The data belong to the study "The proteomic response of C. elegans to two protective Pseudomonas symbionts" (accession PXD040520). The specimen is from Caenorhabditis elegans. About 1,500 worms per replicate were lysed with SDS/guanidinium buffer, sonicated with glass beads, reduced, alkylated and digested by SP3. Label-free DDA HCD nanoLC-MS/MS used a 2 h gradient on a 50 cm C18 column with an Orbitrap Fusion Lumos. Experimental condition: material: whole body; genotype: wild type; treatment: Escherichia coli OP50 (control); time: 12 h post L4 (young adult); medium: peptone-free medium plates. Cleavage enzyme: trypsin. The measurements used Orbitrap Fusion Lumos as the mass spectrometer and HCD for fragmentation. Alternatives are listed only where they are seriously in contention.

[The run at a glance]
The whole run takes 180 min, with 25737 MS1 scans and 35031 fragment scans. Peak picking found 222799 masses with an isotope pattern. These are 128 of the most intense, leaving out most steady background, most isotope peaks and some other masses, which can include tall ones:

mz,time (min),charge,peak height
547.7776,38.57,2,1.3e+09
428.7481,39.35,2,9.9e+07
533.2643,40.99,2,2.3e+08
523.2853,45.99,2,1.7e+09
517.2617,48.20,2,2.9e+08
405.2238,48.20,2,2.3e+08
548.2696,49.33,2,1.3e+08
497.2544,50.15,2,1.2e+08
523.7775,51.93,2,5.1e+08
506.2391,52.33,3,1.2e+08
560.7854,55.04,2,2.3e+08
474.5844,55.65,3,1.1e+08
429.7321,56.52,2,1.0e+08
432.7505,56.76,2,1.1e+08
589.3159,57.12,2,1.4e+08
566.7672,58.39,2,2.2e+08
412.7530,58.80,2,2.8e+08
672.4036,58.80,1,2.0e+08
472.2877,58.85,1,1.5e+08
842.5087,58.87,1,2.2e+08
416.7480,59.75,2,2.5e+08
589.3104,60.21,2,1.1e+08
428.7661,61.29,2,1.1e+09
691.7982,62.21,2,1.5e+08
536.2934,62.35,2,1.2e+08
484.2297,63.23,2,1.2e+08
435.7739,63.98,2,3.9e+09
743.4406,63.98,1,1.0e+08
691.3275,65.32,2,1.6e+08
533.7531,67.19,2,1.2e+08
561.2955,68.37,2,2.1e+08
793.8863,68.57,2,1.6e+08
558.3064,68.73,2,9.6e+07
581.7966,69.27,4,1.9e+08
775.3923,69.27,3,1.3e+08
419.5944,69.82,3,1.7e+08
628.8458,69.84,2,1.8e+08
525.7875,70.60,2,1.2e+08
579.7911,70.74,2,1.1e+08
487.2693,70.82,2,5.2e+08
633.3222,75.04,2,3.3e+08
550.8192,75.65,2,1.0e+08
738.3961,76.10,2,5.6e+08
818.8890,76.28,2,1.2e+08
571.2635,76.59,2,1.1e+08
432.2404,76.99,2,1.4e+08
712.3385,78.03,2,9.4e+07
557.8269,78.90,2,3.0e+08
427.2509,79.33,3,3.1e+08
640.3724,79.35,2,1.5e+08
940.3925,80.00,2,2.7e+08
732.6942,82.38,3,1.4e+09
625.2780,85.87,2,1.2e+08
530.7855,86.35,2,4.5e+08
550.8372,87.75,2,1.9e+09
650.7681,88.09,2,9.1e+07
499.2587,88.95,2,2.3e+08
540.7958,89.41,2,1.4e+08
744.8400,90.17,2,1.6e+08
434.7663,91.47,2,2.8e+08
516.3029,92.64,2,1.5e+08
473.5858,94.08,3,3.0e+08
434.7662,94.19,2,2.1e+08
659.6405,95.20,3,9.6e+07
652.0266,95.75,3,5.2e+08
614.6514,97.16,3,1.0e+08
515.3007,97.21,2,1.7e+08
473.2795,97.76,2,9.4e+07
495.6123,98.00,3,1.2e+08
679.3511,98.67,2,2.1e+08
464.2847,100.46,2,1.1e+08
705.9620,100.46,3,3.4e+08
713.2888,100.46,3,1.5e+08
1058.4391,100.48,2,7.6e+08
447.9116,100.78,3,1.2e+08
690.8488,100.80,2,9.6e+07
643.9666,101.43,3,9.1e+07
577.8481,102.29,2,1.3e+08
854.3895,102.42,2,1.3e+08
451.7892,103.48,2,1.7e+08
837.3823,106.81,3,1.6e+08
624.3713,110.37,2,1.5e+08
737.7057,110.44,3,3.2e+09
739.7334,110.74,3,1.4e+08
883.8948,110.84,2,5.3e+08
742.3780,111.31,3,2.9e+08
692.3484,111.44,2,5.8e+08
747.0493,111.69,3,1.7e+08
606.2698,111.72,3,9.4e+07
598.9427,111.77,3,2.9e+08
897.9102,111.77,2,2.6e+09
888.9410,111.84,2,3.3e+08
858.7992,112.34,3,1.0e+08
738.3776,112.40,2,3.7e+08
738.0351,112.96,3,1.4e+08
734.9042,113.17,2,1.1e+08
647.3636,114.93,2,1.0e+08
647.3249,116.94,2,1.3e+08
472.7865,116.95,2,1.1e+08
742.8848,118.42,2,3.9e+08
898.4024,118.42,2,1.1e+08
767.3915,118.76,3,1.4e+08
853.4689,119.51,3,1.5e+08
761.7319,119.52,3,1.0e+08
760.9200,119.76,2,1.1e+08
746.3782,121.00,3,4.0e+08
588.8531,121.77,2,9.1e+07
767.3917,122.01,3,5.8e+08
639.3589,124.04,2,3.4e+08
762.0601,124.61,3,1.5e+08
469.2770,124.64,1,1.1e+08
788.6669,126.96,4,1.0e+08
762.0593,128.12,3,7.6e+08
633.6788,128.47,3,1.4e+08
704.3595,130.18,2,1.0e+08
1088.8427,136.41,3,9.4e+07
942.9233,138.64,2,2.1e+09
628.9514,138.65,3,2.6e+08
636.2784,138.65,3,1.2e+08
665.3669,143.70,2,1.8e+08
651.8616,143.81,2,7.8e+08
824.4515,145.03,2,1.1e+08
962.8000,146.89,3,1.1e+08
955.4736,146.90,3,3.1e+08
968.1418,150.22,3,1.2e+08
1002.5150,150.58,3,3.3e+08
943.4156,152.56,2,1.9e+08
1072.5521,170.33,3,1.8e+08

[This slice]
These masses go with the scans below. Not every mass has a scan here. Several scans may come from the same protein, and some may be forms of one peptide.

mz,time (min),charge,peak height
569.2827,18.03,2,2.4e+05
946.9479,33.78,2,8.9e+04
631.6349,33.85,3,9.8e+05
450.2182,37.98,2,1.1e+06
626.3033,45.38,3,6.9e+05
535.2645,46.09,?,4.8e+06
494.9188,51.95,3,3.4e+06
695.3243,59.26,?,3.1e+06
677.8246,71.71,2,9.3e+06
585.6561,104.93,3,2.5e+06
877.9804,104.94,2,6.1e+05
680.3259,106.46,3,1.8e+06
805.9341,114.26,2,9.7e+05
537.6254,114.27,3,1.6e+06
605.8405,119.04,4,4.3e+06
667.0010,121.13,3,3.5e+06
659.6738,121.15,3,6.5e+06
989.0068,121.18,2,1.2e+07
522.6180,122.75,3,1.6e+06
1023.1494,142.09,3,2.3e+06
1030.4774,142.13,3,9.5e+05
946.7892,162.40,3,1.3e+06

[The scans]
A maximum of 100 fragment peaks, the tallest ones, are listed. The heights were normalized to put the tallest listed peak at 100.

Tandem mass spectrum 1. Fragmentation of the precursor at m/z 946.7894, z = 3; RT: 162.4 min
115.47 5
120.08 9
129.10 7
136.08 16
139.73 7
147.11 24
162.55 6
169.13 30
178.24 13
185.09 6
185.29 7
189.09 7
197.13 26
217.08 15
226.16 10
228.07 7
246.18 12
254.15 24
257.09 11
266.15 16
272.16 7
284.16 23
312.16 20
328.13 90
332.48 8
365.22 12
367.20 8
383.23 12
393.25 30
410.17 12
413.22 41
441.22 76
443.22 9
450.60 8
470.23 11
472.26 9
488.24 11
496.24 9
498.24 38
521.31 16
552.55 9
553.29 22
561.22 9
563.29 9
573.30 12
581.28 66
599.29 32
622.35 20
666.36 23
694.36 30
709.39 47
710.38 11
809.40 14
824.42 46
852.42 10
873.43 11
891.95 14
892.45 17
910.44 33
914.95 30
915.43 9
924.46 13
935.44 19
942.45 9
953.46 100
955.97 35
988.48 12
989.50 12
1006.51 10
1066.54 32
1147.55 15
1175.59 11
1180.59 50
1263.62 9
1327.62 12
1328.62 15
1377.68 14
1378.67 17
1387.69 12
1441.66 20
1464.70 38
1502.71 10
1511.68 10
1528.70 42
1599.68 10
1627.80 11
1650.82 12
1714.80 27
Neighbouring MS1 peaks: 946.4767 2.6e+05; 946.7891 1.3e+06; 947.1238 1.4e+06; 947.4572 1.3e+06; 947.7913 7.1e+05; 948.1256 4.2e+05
Matched peaks: immonium F 120.08, y1-18 129.10, y1 147.11, ST internal 189.09, y3^2+ 197.13, DT internal 217.08, y2 246.18, LGT-18 internal 254.15, b2 257.09, PVS-18 internal 266.15, LGT internal 272.16, PVS internal 284.16, b3 328.13, y3 393.25, a4 413.22, b4 441.22, b5 498.24, y4 521.31, b6-18 581.28, b6 599.29, y5 622.35, b7-18 694.36, y6 709.39, b8-18 809.40, y7 824.42, b9-18 910.44, y8-18 935.44, y8 953.46, y17^2+ 955.97, y9 1066.54, y10 1180.59, y11-64 1263.62, y11 1327.62, y11 13C 1328.62, y12 1441.66, y13-64 1464.70, y13-17 1511.68, y13 1528.70, y15 1714.80
Proposed peptide: C(pyrocam)LALGTIDTPVSVSNM(ox)NLEDSTQFVK - 75%

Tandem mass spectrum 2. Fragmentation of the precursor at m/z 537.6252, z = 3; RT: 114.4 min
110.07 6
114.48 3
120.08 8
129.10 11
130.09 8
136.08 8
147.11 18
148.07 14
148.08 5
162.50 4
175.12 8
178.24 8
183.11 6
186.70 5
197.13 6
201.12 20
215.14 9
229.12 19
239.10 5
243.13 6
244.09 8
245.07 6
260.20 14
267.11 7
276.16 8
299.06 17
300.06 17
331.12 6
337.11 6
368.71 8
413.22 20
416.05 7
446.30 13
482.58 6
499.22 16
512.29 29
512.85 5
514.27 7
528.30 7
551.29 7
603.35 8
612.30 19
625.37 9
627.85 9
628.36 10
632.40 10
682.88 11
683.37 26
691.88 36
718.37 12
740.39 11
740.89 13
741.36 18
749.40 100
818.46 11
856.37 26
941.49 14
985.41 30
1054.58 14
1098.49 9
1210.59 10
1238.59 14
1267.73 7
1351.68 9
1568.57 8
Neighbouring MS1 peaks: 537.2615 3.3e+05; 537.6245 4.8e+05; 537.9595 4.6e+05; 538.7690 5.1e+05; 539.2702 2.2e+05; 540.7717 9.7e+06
Matched peaks: y1-18 129.10, y1-17 130.09, y1 147.11, a2 201.12, y4-17^2+ 215.14, b2 229.12, DQ internal 244.09, y2 260.20, y4 446.30, y12^2+ 627.85, y12^2+ 13C 628.36, y6 632.40, y13-18^2+ 682.88, y13-17^2+ 683.37, y13^2+ 691.88, y14-18^2+ 740.39, y14-17^2+ 740.89, y14^2+ 749.40, y9 941.49, y10 1054.58, b13 1351.68
Proposed peptide: IDQSILTGESVSVIK and a sodium ion in place of a proton (+21.982 Da), position not fixed by the fragments - 90%

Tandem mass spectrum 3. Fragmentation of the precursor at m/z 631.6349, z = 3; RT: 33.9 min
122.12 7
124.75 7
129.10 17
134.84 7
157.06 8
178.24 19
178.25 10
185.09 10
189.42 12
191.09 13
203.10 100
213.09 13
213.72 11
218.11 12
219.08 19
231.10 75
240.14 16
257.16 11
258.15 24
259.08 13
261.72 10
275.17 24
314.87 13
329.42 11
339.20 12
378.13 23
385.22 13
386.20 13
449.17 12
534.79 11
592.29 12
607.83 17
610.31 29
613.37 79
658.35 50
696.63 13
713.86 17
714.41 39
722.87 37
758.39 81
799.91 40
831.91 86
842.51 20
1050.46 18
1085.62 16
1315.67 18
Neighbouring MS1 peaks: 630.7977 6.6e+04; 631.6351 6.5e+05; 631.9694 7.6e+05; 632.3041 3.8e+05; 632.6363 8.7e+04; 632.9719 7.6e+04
Matched peaks: y1-18 129.10, M(ox)A-28 internal 191.09, a2 203.10, b2-18 213.09, M(ox)A internal 219.08, b2 231.10, y2-18 257.16, y2-17 258.15, y2 275.17, PLQ internal 339.20, b3 378.13, y3-18 385.22, y3-17 386.20, b4 449.17, y9-17^2+ 534.79, y10^2+ 607.83, parent-64^3+ 610.31, y5 613.37, y11^2+ 658.35, y12-18^2+ 713.86, y6 714.41, y12^2+ 722.87, y13^2+ 758.39, y14-64^2+ 799.91, y14^2+ 831.91, y7 842.51
Proposed peptide: TEM(ox)AETENEKTPLQQK - 99%

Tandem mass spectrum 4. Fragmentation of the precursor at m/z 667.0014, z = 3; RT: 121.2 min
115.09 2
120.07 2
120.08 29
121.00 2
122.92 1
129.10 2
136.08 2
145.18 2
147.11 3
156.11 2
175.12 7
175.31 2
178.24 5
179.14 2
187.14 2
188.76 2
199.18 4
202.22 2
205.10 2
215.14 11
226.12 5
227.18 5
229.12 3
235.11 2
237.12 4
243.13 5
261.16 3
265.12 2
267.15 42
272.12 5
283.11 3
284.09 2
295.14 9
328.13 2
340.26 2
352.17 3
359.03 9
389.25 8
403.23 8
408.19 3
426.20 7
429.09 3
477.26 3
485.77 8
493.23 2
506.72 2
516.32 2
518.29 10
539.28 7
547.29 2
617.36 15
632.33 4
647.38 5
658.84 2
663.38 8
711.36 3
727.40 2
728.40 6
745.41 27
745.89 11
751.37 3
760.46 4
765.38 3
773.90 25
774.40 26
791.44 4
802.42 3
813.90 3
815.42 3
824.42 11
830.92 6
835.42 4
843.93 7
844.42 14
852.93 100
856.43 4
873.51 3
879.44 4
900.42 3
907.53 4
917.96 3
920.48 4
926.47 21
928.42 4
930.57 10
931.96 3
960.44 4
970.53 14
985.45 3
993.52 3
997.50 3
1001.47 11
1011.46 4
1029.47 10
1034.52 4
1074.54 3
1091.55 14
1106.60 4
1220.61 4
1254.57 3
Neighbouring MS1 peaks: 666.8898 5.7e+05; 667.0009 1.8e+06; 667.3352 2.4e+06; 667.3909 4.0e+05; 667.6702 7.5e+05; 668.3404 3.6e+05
Matched peaks: immonium F 120.08, y1 175.12, LT-28 internal 187.14, FG internal 205.10, LT internal 215.14, PQ internal 226.12, VE internal 229.12, a2 267.15, b2 295.14, b3 352.17, y3 389.25, y8-17^2+ 477.26, y8^2+ 485.77, y4 518.29, y5 617.36, y6-18 727.40, y6-17 728.40, y14-17^2+ 765.38, y14^2+ 773.90, y14^2+ 13C 774.40, y15^2+ 824.42, y16-18^2+ 843.93, y16-17^2+ 844.42, y16^2+ 852.93, a9 900.42, y17-17^2+ 917.96, y17^2+ 926.47, b9 928.42, y8 970.53, a10 1001.47, b10-18 1011.46, b10 1029.47, b12 1254.57
Proposed peptide: FFGTGPEGLTPQQVETLR plus a sodium ion in place of a proton (+21.982 Da), site not determined - 90%

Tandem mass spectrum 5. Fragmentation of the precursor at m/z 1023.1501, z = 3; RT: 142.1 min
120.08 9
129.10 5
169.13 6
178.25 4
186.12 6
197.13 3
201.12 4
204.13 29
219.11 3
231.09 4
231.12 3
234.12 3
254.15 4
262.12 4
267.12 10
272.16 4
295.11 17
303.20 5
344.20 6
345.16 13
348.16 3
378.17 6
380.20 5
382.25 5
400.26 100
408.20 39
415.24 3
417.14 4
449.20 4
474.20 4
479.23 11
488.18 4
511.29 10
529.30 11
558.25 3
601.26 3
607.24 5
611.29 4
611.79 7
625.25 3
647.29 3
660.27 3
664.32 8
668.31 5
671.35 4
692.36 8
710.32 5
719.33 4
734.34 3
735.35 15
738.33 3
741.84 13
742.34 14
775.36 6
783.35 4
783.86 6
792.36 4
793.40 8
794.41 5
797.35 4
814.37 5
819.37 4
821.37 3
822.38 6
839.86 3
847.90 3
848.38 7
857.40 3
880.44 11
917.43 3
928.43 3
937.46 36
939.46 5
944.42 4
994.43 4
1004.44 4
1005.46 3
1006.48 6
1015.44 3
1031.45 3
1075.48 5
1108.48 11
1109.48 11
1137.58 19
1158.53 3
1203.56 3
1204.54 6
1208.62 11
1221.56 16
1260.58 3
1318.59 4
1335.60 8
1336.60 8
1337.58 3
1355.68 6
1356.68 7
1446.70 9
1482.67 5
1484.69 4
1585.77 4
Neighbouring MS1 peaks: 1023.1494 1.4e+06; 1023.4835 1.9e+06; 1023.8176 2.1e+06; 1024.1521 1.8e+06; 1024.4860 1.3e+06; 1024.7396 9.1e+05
Matched peaks: immonium F 120.08, y1-18 129.10, PV-28 internal 169.13, y2-18 186.12, PV internal 197.13, IS internal 201.12, y2 204.13, FA internal 219.11, NF-28 internal 234.12, PVG internal 254.15, NF internal 262.12, a2 267.12, AIS internal 272.16, b2 295.11, y3 303.20, b3-64 344.20, FTE internal 378.17, a3 380.20, y4-18 382.25, y4 400.26, b3 408.20, b4-64 415.24, TEFA internal 449.20, b4 479.23, y5-18 511.29, y5 529.30, b6-17 647.29, b6 664.32, b7-64 671.35, y6 692.36, b7 735.35, b8 822.38, y8 880.44, y9 937.46, b10 994.43, y10-18 1006.48, b11 1108.48, b11 13C 1109.48, y11 1137.58, b12-18 1203.56, b12-17 1204.54, y12 1208.62, b12 1221.56, b13-17 1318.59, b13 1335.60, b13 13C 1336.60, y13 1355.68, y13 13C 1356.68, b14 1482.67, y15 1585.77
Proposed peptide: M(ox)FIAGQASGDNINFTEFAISGSTYEPVGK - 99%

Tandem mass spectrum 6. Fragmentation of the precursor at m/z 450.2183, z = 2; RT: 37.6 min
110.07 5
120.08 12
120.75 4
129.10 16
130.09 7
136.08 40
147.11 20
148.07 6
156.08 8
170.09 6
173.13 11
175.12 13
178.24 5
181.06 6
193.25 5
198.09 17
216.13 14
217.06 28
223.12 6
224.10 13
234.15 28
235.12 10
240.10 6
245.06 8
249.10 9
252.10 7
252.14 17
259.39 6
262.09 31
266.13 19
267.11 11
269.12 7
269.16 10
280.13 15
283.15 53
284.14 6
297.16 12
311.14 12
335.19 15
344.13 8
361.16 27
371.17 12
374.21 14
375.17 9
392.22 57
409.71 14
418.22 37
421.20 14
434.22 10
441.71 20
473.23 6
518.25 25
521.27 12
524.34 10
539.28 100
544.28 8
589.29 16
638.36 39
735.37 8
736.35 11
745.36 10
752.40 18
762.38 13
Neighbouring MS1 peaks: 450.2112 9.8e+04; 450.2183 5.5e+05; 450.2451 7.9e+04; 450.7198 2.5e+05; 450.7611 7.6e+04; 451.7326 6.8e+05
Matched peaks: immonium F 120.08, y1-18 129.10, y1-17 130.09, y1 147.11, b2-64 198.09, y2-18 216.13, y2 234.15, b2-17 245.06, b2 262.09, b3-64 297.16, y3 335.19, b3-17 344.13, b3 361.16, y4-18 374.21, y4 392.22, parent-17^2+ 441.71, y5-18 521.27, y5 539.28, y6 638.36, y7-17 735.37, y7 752.40
Proposed peptide: M(ox)NVFGTSK - 99%

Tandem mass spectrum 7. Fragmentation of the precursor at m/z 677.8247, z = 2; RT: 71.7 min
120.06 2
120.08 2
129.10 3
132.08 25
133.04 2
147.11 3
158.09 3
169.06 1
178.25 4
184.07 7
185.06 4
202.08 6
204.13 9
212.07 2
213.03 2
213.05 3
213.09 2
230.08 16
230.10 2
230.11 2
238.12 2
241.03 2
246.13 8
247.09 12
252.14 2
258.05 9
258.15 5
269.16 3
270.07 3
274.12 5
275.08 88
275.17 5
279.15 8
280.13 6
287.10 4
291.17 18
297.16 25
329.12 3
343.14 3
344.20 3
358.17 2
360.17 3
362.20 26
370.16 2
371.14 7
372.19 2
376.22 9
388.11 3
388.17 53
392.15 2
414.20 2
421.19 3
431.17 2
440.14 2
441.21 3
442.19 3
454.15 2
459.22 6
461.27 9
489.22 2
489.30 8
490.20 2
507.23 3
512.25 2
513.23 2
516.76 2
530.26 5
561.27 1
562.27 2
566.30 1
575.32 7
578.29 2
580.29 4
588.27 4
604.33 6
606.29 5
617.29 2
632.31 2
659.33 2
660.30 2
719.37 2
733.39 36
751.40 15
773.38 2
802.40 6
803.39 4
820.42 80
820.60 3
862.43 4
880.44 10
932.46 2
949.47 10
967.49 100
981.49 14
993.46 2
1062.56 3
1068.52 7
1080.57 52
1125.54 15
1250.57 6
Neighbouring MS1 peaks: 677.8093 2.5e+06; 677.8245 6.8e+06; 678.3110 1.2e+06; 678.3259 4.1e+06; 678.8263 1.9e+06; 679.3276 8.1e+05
Matched peaks: immonium F 120.08, y1-18 129.10, immonium C(cam) 133.04, y1 147.11, y2 204.13, C(cam)L-28 internal 246.13, a2 247.09, b2-17 258.05, VAS internal 258.15, C(cam)L internal 274.12, b2 275.08, y3 291.17, y4-18 344.20, a3 360.17, y4 362.20, b3-18 370.16, b3-17 371.14, GTNV internal 372.19, b3 388.17, C(cam)LF internal 421.19, y5 461.27, y6 575.32, y8 733.39, y9-18 802.40, y9-17 803.39, y9 820.42, y10-18 949.47, y10 967.49, b9 993.46, y11-18 1062.56, y11 1080.57
Proposed peptide: NC(cam)LFSGTNVASGK - 99%

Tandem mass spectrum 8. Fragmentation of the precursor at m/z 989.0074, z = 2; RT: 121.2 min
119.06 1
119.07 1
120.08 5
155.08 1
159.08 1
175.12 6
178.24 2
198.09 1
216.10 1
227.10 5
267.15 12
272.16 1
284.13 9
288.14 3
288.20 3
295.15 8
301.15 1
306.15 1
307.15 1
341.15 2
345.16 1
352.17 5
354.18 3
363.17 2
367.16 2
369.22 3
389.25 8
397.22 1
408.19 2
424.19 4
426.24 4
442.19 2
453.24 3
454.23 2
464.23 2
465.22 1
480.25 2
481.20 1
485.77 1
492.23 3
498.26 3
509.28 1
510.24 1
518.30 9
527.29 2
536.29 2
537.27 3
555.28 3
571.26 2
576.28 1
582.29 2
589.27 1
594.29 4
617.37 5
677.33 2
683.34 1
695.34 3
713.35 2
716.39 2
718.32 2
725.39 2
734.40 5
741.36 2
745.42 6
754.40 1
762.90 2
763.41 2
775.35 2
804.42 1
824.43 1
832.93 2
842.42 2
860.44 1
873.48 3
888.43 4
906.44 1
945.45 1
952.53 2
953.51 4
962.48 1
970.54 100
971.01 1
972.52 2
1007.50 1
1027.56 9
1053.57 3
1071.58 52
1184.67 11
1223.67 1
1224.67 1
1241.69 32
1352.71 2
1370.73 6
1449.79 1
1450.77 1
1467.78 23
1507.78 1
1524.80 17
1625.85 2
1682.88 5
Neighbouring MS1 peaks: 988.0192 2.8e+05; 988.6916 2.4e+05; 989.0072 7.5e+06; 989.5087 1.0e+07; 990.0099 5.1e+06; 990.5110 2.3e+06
Relative to scan 4, the neutral mass is about 21.98 Da lighter. Shared peaks include that scan's b2, b3, y1, y3, y4, y5 and y8. Shifted by that mass, divided by the ion's charge: scan 4's b9 to 906.44, y14^2+ to 762.90.
Matched peaks: immonium F 120.08, GP internal 155.08, GT internal 159.08, y1 175.12, GTG-18 internal 198.09, GTG internal 216.10, PE internal 227.10, a2 267.15, GLT internal 272.16, GPE internal 284.13, FGT-18 internal 288.14, y2 288.20, b2 295.15, FGT internal 306.15, GPEG internal 341.15, b3 352.17, PQQ internal 354.18, FGTG internal 363.17, GLTP internal 369.22, y3 389.25, b5-18 492.23, PEGLT internal 498.26, b5 510.24, y4 518.30, y9-18^2+ 527.29, y9^2+ 536.29, PQQVE internal 582.29, y5 617.37, PQQVET internal 683.34, b7-18 718.32, y13-18^2+ 725.39, y13^2+ 734.40, y6 745.42, y14-17^2+ 754.40, y14^2+ 762.90, y14^2+ 13C 763.41, b8-18 775.35, y16-18^2+ 832.93, y7 873.48, b9-18 888.43, b9 906.44, y8-18 952.53, y8-17 953.51, y8 970.54, y9-18 1053.57, y9 1071.58, y10 1184.67, y11-18 1223.67, y11-17 1224.67, y11 1241.69, y12-18 1352.71, y12 1370.73, y13 1467.78, y14-17 1507.78, y14 1524.80, y15 1625.85, y16 1682.88
Proposed peptide: FFGTGPEGLTPQQVETLR - 99%

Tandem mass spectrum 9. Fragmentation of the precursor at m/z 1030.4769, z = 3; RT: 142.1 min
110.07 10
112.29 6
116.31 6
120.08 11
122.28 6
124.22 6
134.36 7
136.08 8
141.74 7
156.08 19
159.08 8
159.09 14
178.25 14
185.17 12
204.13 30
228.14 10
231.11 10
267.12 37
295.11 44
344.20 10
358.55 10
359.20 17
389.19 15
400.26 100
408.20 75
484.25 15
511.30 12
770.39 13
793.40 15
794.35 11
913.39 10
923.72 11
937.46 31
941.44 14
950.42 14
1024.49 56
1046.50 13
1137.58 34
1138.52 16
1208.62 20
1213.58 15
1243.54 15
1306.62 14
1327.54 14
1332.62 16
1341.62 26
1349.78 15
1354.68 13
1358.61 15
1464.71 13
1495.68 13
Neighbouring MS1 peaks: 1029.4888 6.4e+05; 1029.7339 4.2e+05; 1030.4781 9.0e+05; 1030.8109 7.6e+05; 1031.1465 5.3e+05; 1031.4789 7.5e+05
Matched peaks: immonium F 120.08, immonium Y 136.08, AS internal 159.08, y2 204.13, b2-64 231.11, a2 267.12, b2 295.11, y4 400.26, b3 408.20, y9 937.46, y10 1024.49, y11 1137.58, y12 1208.62, b12 1243.54, y26-18^2+ 1332.62, y26^2+ 1341.62
Proposed peptide: M(ox)FIAGQASGDNINFTEFAISGSTYEPVGK with a sodium ion in place of a proton (+21.982 Da); the site is not settled - 40%

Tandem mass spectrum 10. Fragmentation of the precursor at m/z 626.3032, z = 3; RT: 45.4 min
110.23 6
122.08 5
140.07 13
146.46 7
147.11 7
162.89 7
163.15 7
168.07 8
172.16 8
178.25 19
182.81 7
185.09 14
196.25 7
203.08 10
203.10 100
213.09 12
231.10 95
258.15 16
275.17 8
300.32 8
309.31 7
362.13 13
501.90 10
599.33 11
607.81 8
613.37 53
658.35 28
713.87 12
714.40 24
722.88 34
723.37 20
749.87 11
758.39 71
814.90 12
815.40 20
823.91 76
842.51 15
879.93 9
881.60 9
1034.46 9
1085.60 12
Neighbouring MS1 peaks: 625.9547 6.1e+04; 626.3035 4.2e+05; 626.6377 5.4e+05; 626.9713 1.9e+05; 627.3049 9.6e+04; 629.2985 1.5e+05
Against scan 3, the neutral mass is about 16.00 Da lighter. The peaks in common include that scan's b2, y2, y5, y7, y11^2+, y12^2+ and y13^2+. Shifted by that mass, divided by the ion's charge: scan 3's b3 to 362.13, y14^2+ to 823.91.
Matched peaks: y1 147.11, MA internal 203.08, a2 203.10, b2-18 213.09, b2 231.10, y2-17 258.15, y2 275.17, b3 362.13, y5 613.37, y11^2+ 658.35, y12-18^2+ 713.87, y12^2+ 722.88, y13-17^2+ 749.87, y13^2+ 758.39, y14-18^2+ 814.90, y14-17^2+ 815.40, y14^2+ 823.91, y7 842.51, y15-17^2+ 879.93, y9 1085.60
Proposed peptide: TEMAETENEKTPLQQK - 99%

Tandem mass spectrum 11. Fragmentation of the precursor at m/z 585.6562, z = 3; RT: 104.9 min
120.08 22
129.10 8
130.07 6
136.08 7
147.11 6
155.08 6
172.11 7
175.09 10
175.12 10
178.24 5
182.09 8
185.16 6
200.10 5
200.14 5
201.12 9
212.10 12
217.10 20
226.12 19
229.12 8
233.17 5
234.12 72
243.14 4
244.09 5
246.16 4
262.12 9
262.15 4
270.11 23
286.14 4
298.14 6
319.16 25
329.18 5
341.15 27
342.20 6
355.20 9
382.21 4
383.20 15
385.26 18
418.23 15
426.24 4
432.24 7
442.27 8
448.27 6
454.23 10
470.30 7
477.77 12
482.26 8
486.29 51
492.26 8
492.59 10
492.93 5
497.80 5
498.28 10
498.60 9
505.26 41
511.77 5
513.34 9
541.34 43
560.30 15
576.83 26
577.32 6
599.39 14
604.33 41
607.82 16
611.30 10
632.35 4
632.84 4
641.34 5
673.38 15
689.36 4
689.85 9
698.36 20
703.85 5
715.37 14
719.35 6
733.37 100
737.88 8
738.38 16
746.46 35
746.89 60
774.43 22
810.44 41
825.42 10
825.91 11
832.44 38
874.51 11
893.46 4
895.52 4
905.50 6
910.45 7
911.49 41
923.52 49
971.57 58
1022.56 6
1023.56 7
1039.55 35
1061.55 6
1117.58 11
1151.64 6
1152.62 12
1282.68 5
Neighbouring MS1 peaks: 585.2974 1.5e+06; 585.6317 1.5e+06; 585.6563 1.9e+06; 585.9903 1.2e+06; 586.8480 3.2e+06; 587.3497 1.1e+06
Matched peaks: y1-18 129.10, y1 147.11, b2 200.14, PGD internal 270.11, GDL internal 286.14, y3 319.16, b3 329.18, ELV internal 342.20, PGDL internal 383.20, y4 418.23, b4 442.27, KELV internal 470.30, PGDLV internal 482.26, y5 505.26, a5 513.34, b5 541.34, y6 604.33, y12^2+ 607.82, PGDLVE internal 611.30, y7-18 715.37, y7 733.37, b8 810.44, y8 832.44, a9 895.52, b9 923.52, y11 1117.58, b11 1151.64
Proposed peptide: AKELVPGDLVEVSVGDK - 99%
Probable second peptide in the scan: NFPNEIQHTIQWAR (3+), giving y1 175.12, y2 246.16, b2 262.12, y3 432.24, y4 560.30, y5 673.38, y6 774.43, y7 911.49, y8 1039.55, y9 1152.62

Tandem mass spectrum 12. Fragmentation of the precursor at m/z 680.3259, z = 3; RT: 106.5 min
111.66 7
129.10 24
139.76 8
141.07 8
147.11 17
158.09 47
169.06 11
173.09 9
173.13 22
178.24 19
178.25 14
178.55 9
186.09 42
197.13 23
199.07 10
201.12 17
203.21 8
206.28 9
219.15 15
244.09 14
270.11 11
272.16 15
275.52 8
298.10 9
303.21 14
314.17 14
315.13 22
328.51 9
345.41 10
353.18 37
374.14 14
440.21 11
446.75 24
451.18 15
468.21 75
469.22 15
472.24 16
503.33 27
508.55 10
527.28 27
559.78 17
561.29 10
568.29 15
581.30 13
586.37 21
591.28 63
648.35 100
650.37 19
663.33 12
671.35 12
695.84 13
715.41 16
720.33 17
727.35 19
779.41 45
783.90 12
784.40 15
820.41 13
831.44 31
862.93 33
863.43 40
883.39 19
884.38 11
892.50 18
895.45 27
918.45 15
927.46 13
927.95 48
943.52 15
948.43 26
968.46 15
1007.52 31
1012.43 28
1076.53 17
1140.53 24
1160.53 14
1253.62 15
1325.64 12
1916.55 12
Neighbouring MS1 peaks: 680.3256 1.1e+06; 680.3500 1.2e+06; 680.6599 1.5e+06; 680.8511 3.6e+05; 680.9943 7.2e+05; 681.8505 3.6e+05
Matched peaks: y1-18 129.10, y1 147.11, a2 158.09, b2-17 169.06, b2 186.09, y2-17 201.12, SAI internal 272.16, b3-17 298.10, AIE internal 314.17, b3 315.13, PEM(ox) internal 374.14, y5-64 527.28, y5 591.28, y6 720.33, y12^2+ 727.35, y13^2+ 783.90, y13^2+ 13C 784.40, y15^2+ 862.93, y15^2+ 13C 863.43, y7 883.39, y16-64^2+ 895.45, y16-18^2+ 918.45, y16^2+ 927.46, y8-64 948.43, y8 1012.43, y9-64 1076.53, y9 1140.53, y10 1253.62
Proposed peptide: NAESAIEALKEYEPEM(ox)AK - 99%

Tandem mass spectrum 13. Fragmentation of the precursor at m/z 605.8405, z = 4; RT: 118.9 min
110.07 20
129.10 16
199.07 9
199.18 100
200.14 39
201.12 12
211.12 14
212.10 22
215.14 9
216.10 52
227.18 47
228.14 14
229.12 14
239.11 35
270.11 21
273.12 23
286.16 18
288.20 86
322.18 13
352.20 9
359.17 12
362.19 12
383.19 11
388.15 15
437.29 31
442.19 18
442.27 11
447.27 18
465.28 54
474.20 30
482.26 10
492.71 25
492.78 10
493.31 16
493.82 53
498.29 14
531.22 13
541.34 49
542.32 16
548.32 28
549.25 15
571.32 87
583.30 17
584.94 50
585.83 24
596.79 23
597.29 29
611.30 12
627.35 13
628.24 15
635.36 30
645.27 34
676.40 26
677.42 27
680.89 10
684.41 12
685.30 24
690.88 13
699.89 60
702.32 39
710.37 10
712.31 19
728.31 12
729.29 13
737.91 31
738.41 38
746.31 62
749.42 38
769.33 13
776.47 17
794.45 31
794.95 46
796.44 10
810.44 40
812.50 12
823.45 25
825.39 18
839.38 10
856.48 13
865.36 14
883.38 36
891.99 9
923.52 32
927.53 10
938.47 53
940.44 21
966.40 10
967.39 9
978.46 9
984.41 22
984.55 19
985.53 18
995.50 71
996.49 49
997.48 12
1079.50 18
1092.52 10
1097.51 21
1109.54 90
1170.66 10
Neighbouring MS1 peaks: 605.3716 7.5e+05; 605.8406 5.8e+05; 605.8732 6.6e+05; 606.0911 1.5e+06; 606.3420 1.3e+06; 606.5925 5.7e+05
Compared with scan 11, the neutral mass is about 665.39 Da heavier. The peaks in common include that scan's b2, b4, b5, b8 and b9. Moved by the same mass: scan 11's y1 to 812.50 (y7 here), y3 to 984.55 (y9 here), y5 to 1170.66 (y11 here).
Matched peaks: b2 200.14, PGD internal 270.11, y5^2+ 286.16, y2 288.20, PGDL internal 383.19, b4 442.27, PGDLV internal 482.26, y9^2+ 492.78, b5 541.34, y5 571.32, y11^2+ 585.83, y18^3+ 627.35, y12^2+ 635.36, y6 684.41, y13-18^2+ 690.88, y13^2+ 699.89, b15-18^2+ 738.41, y14^2+ 749.42, b8 810.44, y7 812.50, y17^2+ 891.99, b9 923.52, y8 927.53, y9 984.55, y11 1170.66
Proposed peptide: AKELVPGDLVEVSVGDKIPADLR - 99%

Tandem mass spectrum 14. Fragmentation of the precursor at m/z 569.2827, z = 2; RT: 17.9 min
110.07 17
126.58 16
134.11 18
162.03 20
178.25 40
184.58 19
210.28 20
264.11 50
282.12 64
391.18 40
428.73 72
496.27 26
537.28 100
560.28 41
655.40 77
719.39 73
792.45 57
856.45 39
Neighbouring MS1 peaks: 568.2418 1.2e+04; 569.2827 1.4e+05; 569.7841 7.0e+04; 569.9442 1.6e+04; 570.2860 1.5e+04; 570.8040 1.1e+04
Matched peaks: immonium H 110.07, b3-18 264.11, b3 282.12, y7^2+ 428.73, parent-64^2+ 537.28, parent-18^2+ 560.28, y6 719.39, y7-64 792.45, y7 856.45
Proposed peptide: SGHHGIQM(ox)VR - 60%

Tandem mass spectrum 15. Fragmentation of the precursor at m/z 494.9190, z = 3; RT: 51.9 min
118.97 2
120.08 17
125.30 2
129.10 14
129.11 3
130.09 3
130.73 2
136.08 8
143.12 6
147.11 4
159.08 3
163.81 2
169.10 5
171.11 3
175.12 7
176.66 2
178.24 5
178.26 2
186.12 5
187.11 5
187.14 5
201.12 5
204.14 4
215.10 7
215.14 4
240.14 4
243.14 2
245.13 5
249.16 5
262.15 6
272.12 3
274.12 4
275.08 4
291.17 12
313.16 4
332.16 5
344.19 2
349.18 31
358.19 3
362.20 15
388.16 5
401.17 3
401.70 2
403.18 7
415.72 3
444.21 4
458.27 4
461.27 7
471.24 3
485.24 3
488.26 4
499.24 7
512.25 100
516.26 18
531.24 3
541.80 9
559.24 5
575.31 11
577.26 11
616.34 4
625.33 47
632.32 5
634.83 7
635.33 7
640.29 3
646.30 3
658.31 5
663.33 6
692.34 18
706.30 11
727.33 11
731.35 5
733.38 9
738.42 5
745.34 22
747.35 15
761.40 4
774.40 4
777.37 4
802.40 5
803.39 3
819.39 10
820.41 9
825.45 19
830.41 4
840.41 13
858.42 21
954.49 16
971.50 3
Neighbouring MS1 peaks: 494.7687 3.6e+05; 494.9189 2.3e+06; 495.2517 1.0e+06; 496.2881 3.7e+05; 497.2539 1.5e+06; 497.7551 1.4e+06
Relative to scan 7, the neutral mass is about 128.10 Da heavier. The peaks in common include scan 7's y1, y2, y3, y4, y5, y6, y8 and y9. Moved by the same mass: that scan's b2 to 403.18 (b3 here), b3 to 516.26 (b4 here).
Matched peaks: immonium F 120.08, y1-18 129.10, y1-17 130.09, y1 147.11, y2-18 186.12, y2-17 187.11, y2 204.14, y3 291.17, y4-18 344.19, y8-18^2+ 358.19, y4 362.20, NC(cam)L internal 388.16, y9-18^2+ 401.70, b3 403.18, y5 461.27, a4 488.26, b4-17 499.24, b4 516.26, y6 575.31, a5 635.33, b5-17 646.30, b5 663.33, y8 733.38, y9-18 802.40, y9-17 803.39, y9 820.41
Proposed peptide: KNC(cam)LFSGTNVASGK - 99%

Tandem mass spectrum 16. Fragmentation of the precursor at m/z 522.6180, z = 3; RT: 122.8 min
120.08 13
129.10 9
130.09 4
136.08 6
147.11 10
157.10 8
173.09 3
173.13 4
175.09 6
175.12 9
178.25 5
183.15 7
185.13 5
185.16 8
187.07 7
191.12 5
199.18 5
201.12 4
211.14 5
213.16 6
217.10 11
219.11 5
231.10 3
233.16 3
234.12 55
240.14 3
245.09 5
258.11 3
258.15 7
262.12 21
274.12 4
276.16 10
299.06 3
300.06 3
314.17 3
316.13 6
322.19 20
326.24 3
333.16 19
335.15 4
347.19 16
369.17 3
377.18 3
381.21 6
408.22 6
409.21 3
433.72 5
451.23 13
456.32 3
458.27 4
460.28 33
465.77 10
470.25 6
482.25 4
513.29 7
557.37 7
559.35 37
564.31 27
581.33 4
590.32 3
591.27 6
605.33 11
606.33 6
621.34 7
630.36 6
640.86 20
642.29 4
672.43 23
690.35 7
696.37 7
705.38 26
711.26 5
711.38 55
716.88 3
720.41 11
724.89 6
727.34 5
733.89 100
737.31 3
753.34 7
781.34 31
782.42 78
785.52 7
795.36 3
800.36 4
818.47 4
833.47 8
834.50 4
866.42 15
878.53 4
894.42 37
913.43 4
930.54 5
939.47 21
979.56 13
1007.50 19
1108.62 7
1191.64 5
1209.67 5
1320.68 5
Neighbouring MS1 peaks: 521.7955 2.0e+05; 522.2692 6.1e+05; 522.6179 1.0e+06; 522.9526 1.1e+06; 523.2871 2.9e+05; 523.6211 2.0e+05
Matched peaks: a2 129.10, y1-17 130.09, y1 147.11, b2 157.10, GEA internal 258.11, a3 258.15, y2 276.16, LAE internal 314.17, LIV internal 326.24, y3 347.19, y4 460.28, y5 559.35, y11^2+ 605.33, y12^2+ 640.86, y6 672.43, y13-18^2+ 696.37, y13^2+ 705.38, y14-18^2+ 724.89, y14^2+ 733.89, a8 753.34, b8 781.34, y7 785.52, a9 866.42, b9 894.42, b10 1007.50, y10 1108.62, y11 1209.67
Proposed peptide: VGEATETALIVLAEK and a sodium ion in place of a proton (+21.982 Da), position not fixed by the fragments - 90%

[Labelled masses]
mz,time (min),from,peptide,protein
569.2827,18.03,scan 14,SGHHGIQM(ox)VR (uncertain),"sca-1, if the peptide is right"
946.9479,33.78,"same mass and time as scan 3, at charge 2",TEM(ox)AETENEKTPLQQK,sca-1
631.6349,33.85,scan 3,TEM(ox)AETENEKTPLQQK,sca-1
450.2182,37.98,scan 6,M(ox)NVFGTSK,sca-1
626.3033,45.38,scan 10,TEMAETENEKTPLQQK,sca-1
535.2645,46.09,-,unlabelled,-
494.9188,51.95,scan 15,KNC(cam)LFSGTNVASGK,sca-1
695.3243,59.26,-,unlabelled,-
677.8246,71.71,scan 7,NC(cam)LFSGTNVASGK,sca-1
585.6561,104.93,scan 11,AKELVPGDLVEVSVGDK,sca-1
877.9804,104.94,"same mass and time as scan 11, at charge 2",AKELVPGDLVEVSVGDK,sca-1
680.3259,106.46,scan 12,NAESAIEALKEYEPEM(ox)AK,sca-1
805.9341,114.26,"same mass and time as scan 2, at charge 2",IDQSILTGESVSVIK with a sodium ion in place of a proton (+21.982 Da); the site is not settled,sca-1
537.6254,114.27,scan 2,IDQSILTGESVSVIK with a sodium ion in place of a proton (+21.982 Da) (unlocalised),sca-1
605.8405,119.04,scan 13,AKELVPGDLVEVSVGDKIPADLR,sca-1
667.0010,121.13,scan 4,FFGTGPEGLTPQQVETLR with a sodium ion in place of a proton (+21.982 Da); the site is not settled,sca-1
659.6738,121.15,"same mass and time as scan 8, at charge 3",FFGTGPEGLTPQQVETLR,sca-1
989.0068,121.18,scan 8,FFGTGPEGLTPQQVETLR,sca-1
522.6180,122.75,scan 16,VGEATETALIVLAEK with a sodium ion in place of a proton (+21.982 Da); the site is not settled,sca-1
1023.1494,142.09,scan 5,M(ox)FIAGQASGDNINFTEFAISGSTYEPVGK,sca-1
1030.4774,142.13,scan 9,M(ox)FIAGQASGDNINFTEFAISGSTYEPVGK with a sodium ion in place of a proton (+21.982 Da) (unlocalised) (only a guess),"sca-1, if the peptide is right"
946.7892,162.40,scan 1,C(pyrocam)LALGTIDTPVSVSNM(ox)NLEDSTQFVK (uncertain),"sca-1, if the peptide is right"

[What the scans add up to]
- Scans 2, 3, 4, 5, 6, 7, 8, 10, 11, 12, 13, 15 and 16: 11 peptides of Calcium-transporting ATPase (sca-1, G5EEK8). These scans cover residues 15-32, 113-130, 144-166, 177-191, 207-220, 239-254, 368-396 and 441-463 of its 1059 residues. Scans 1, 9 and 14 may belong here too.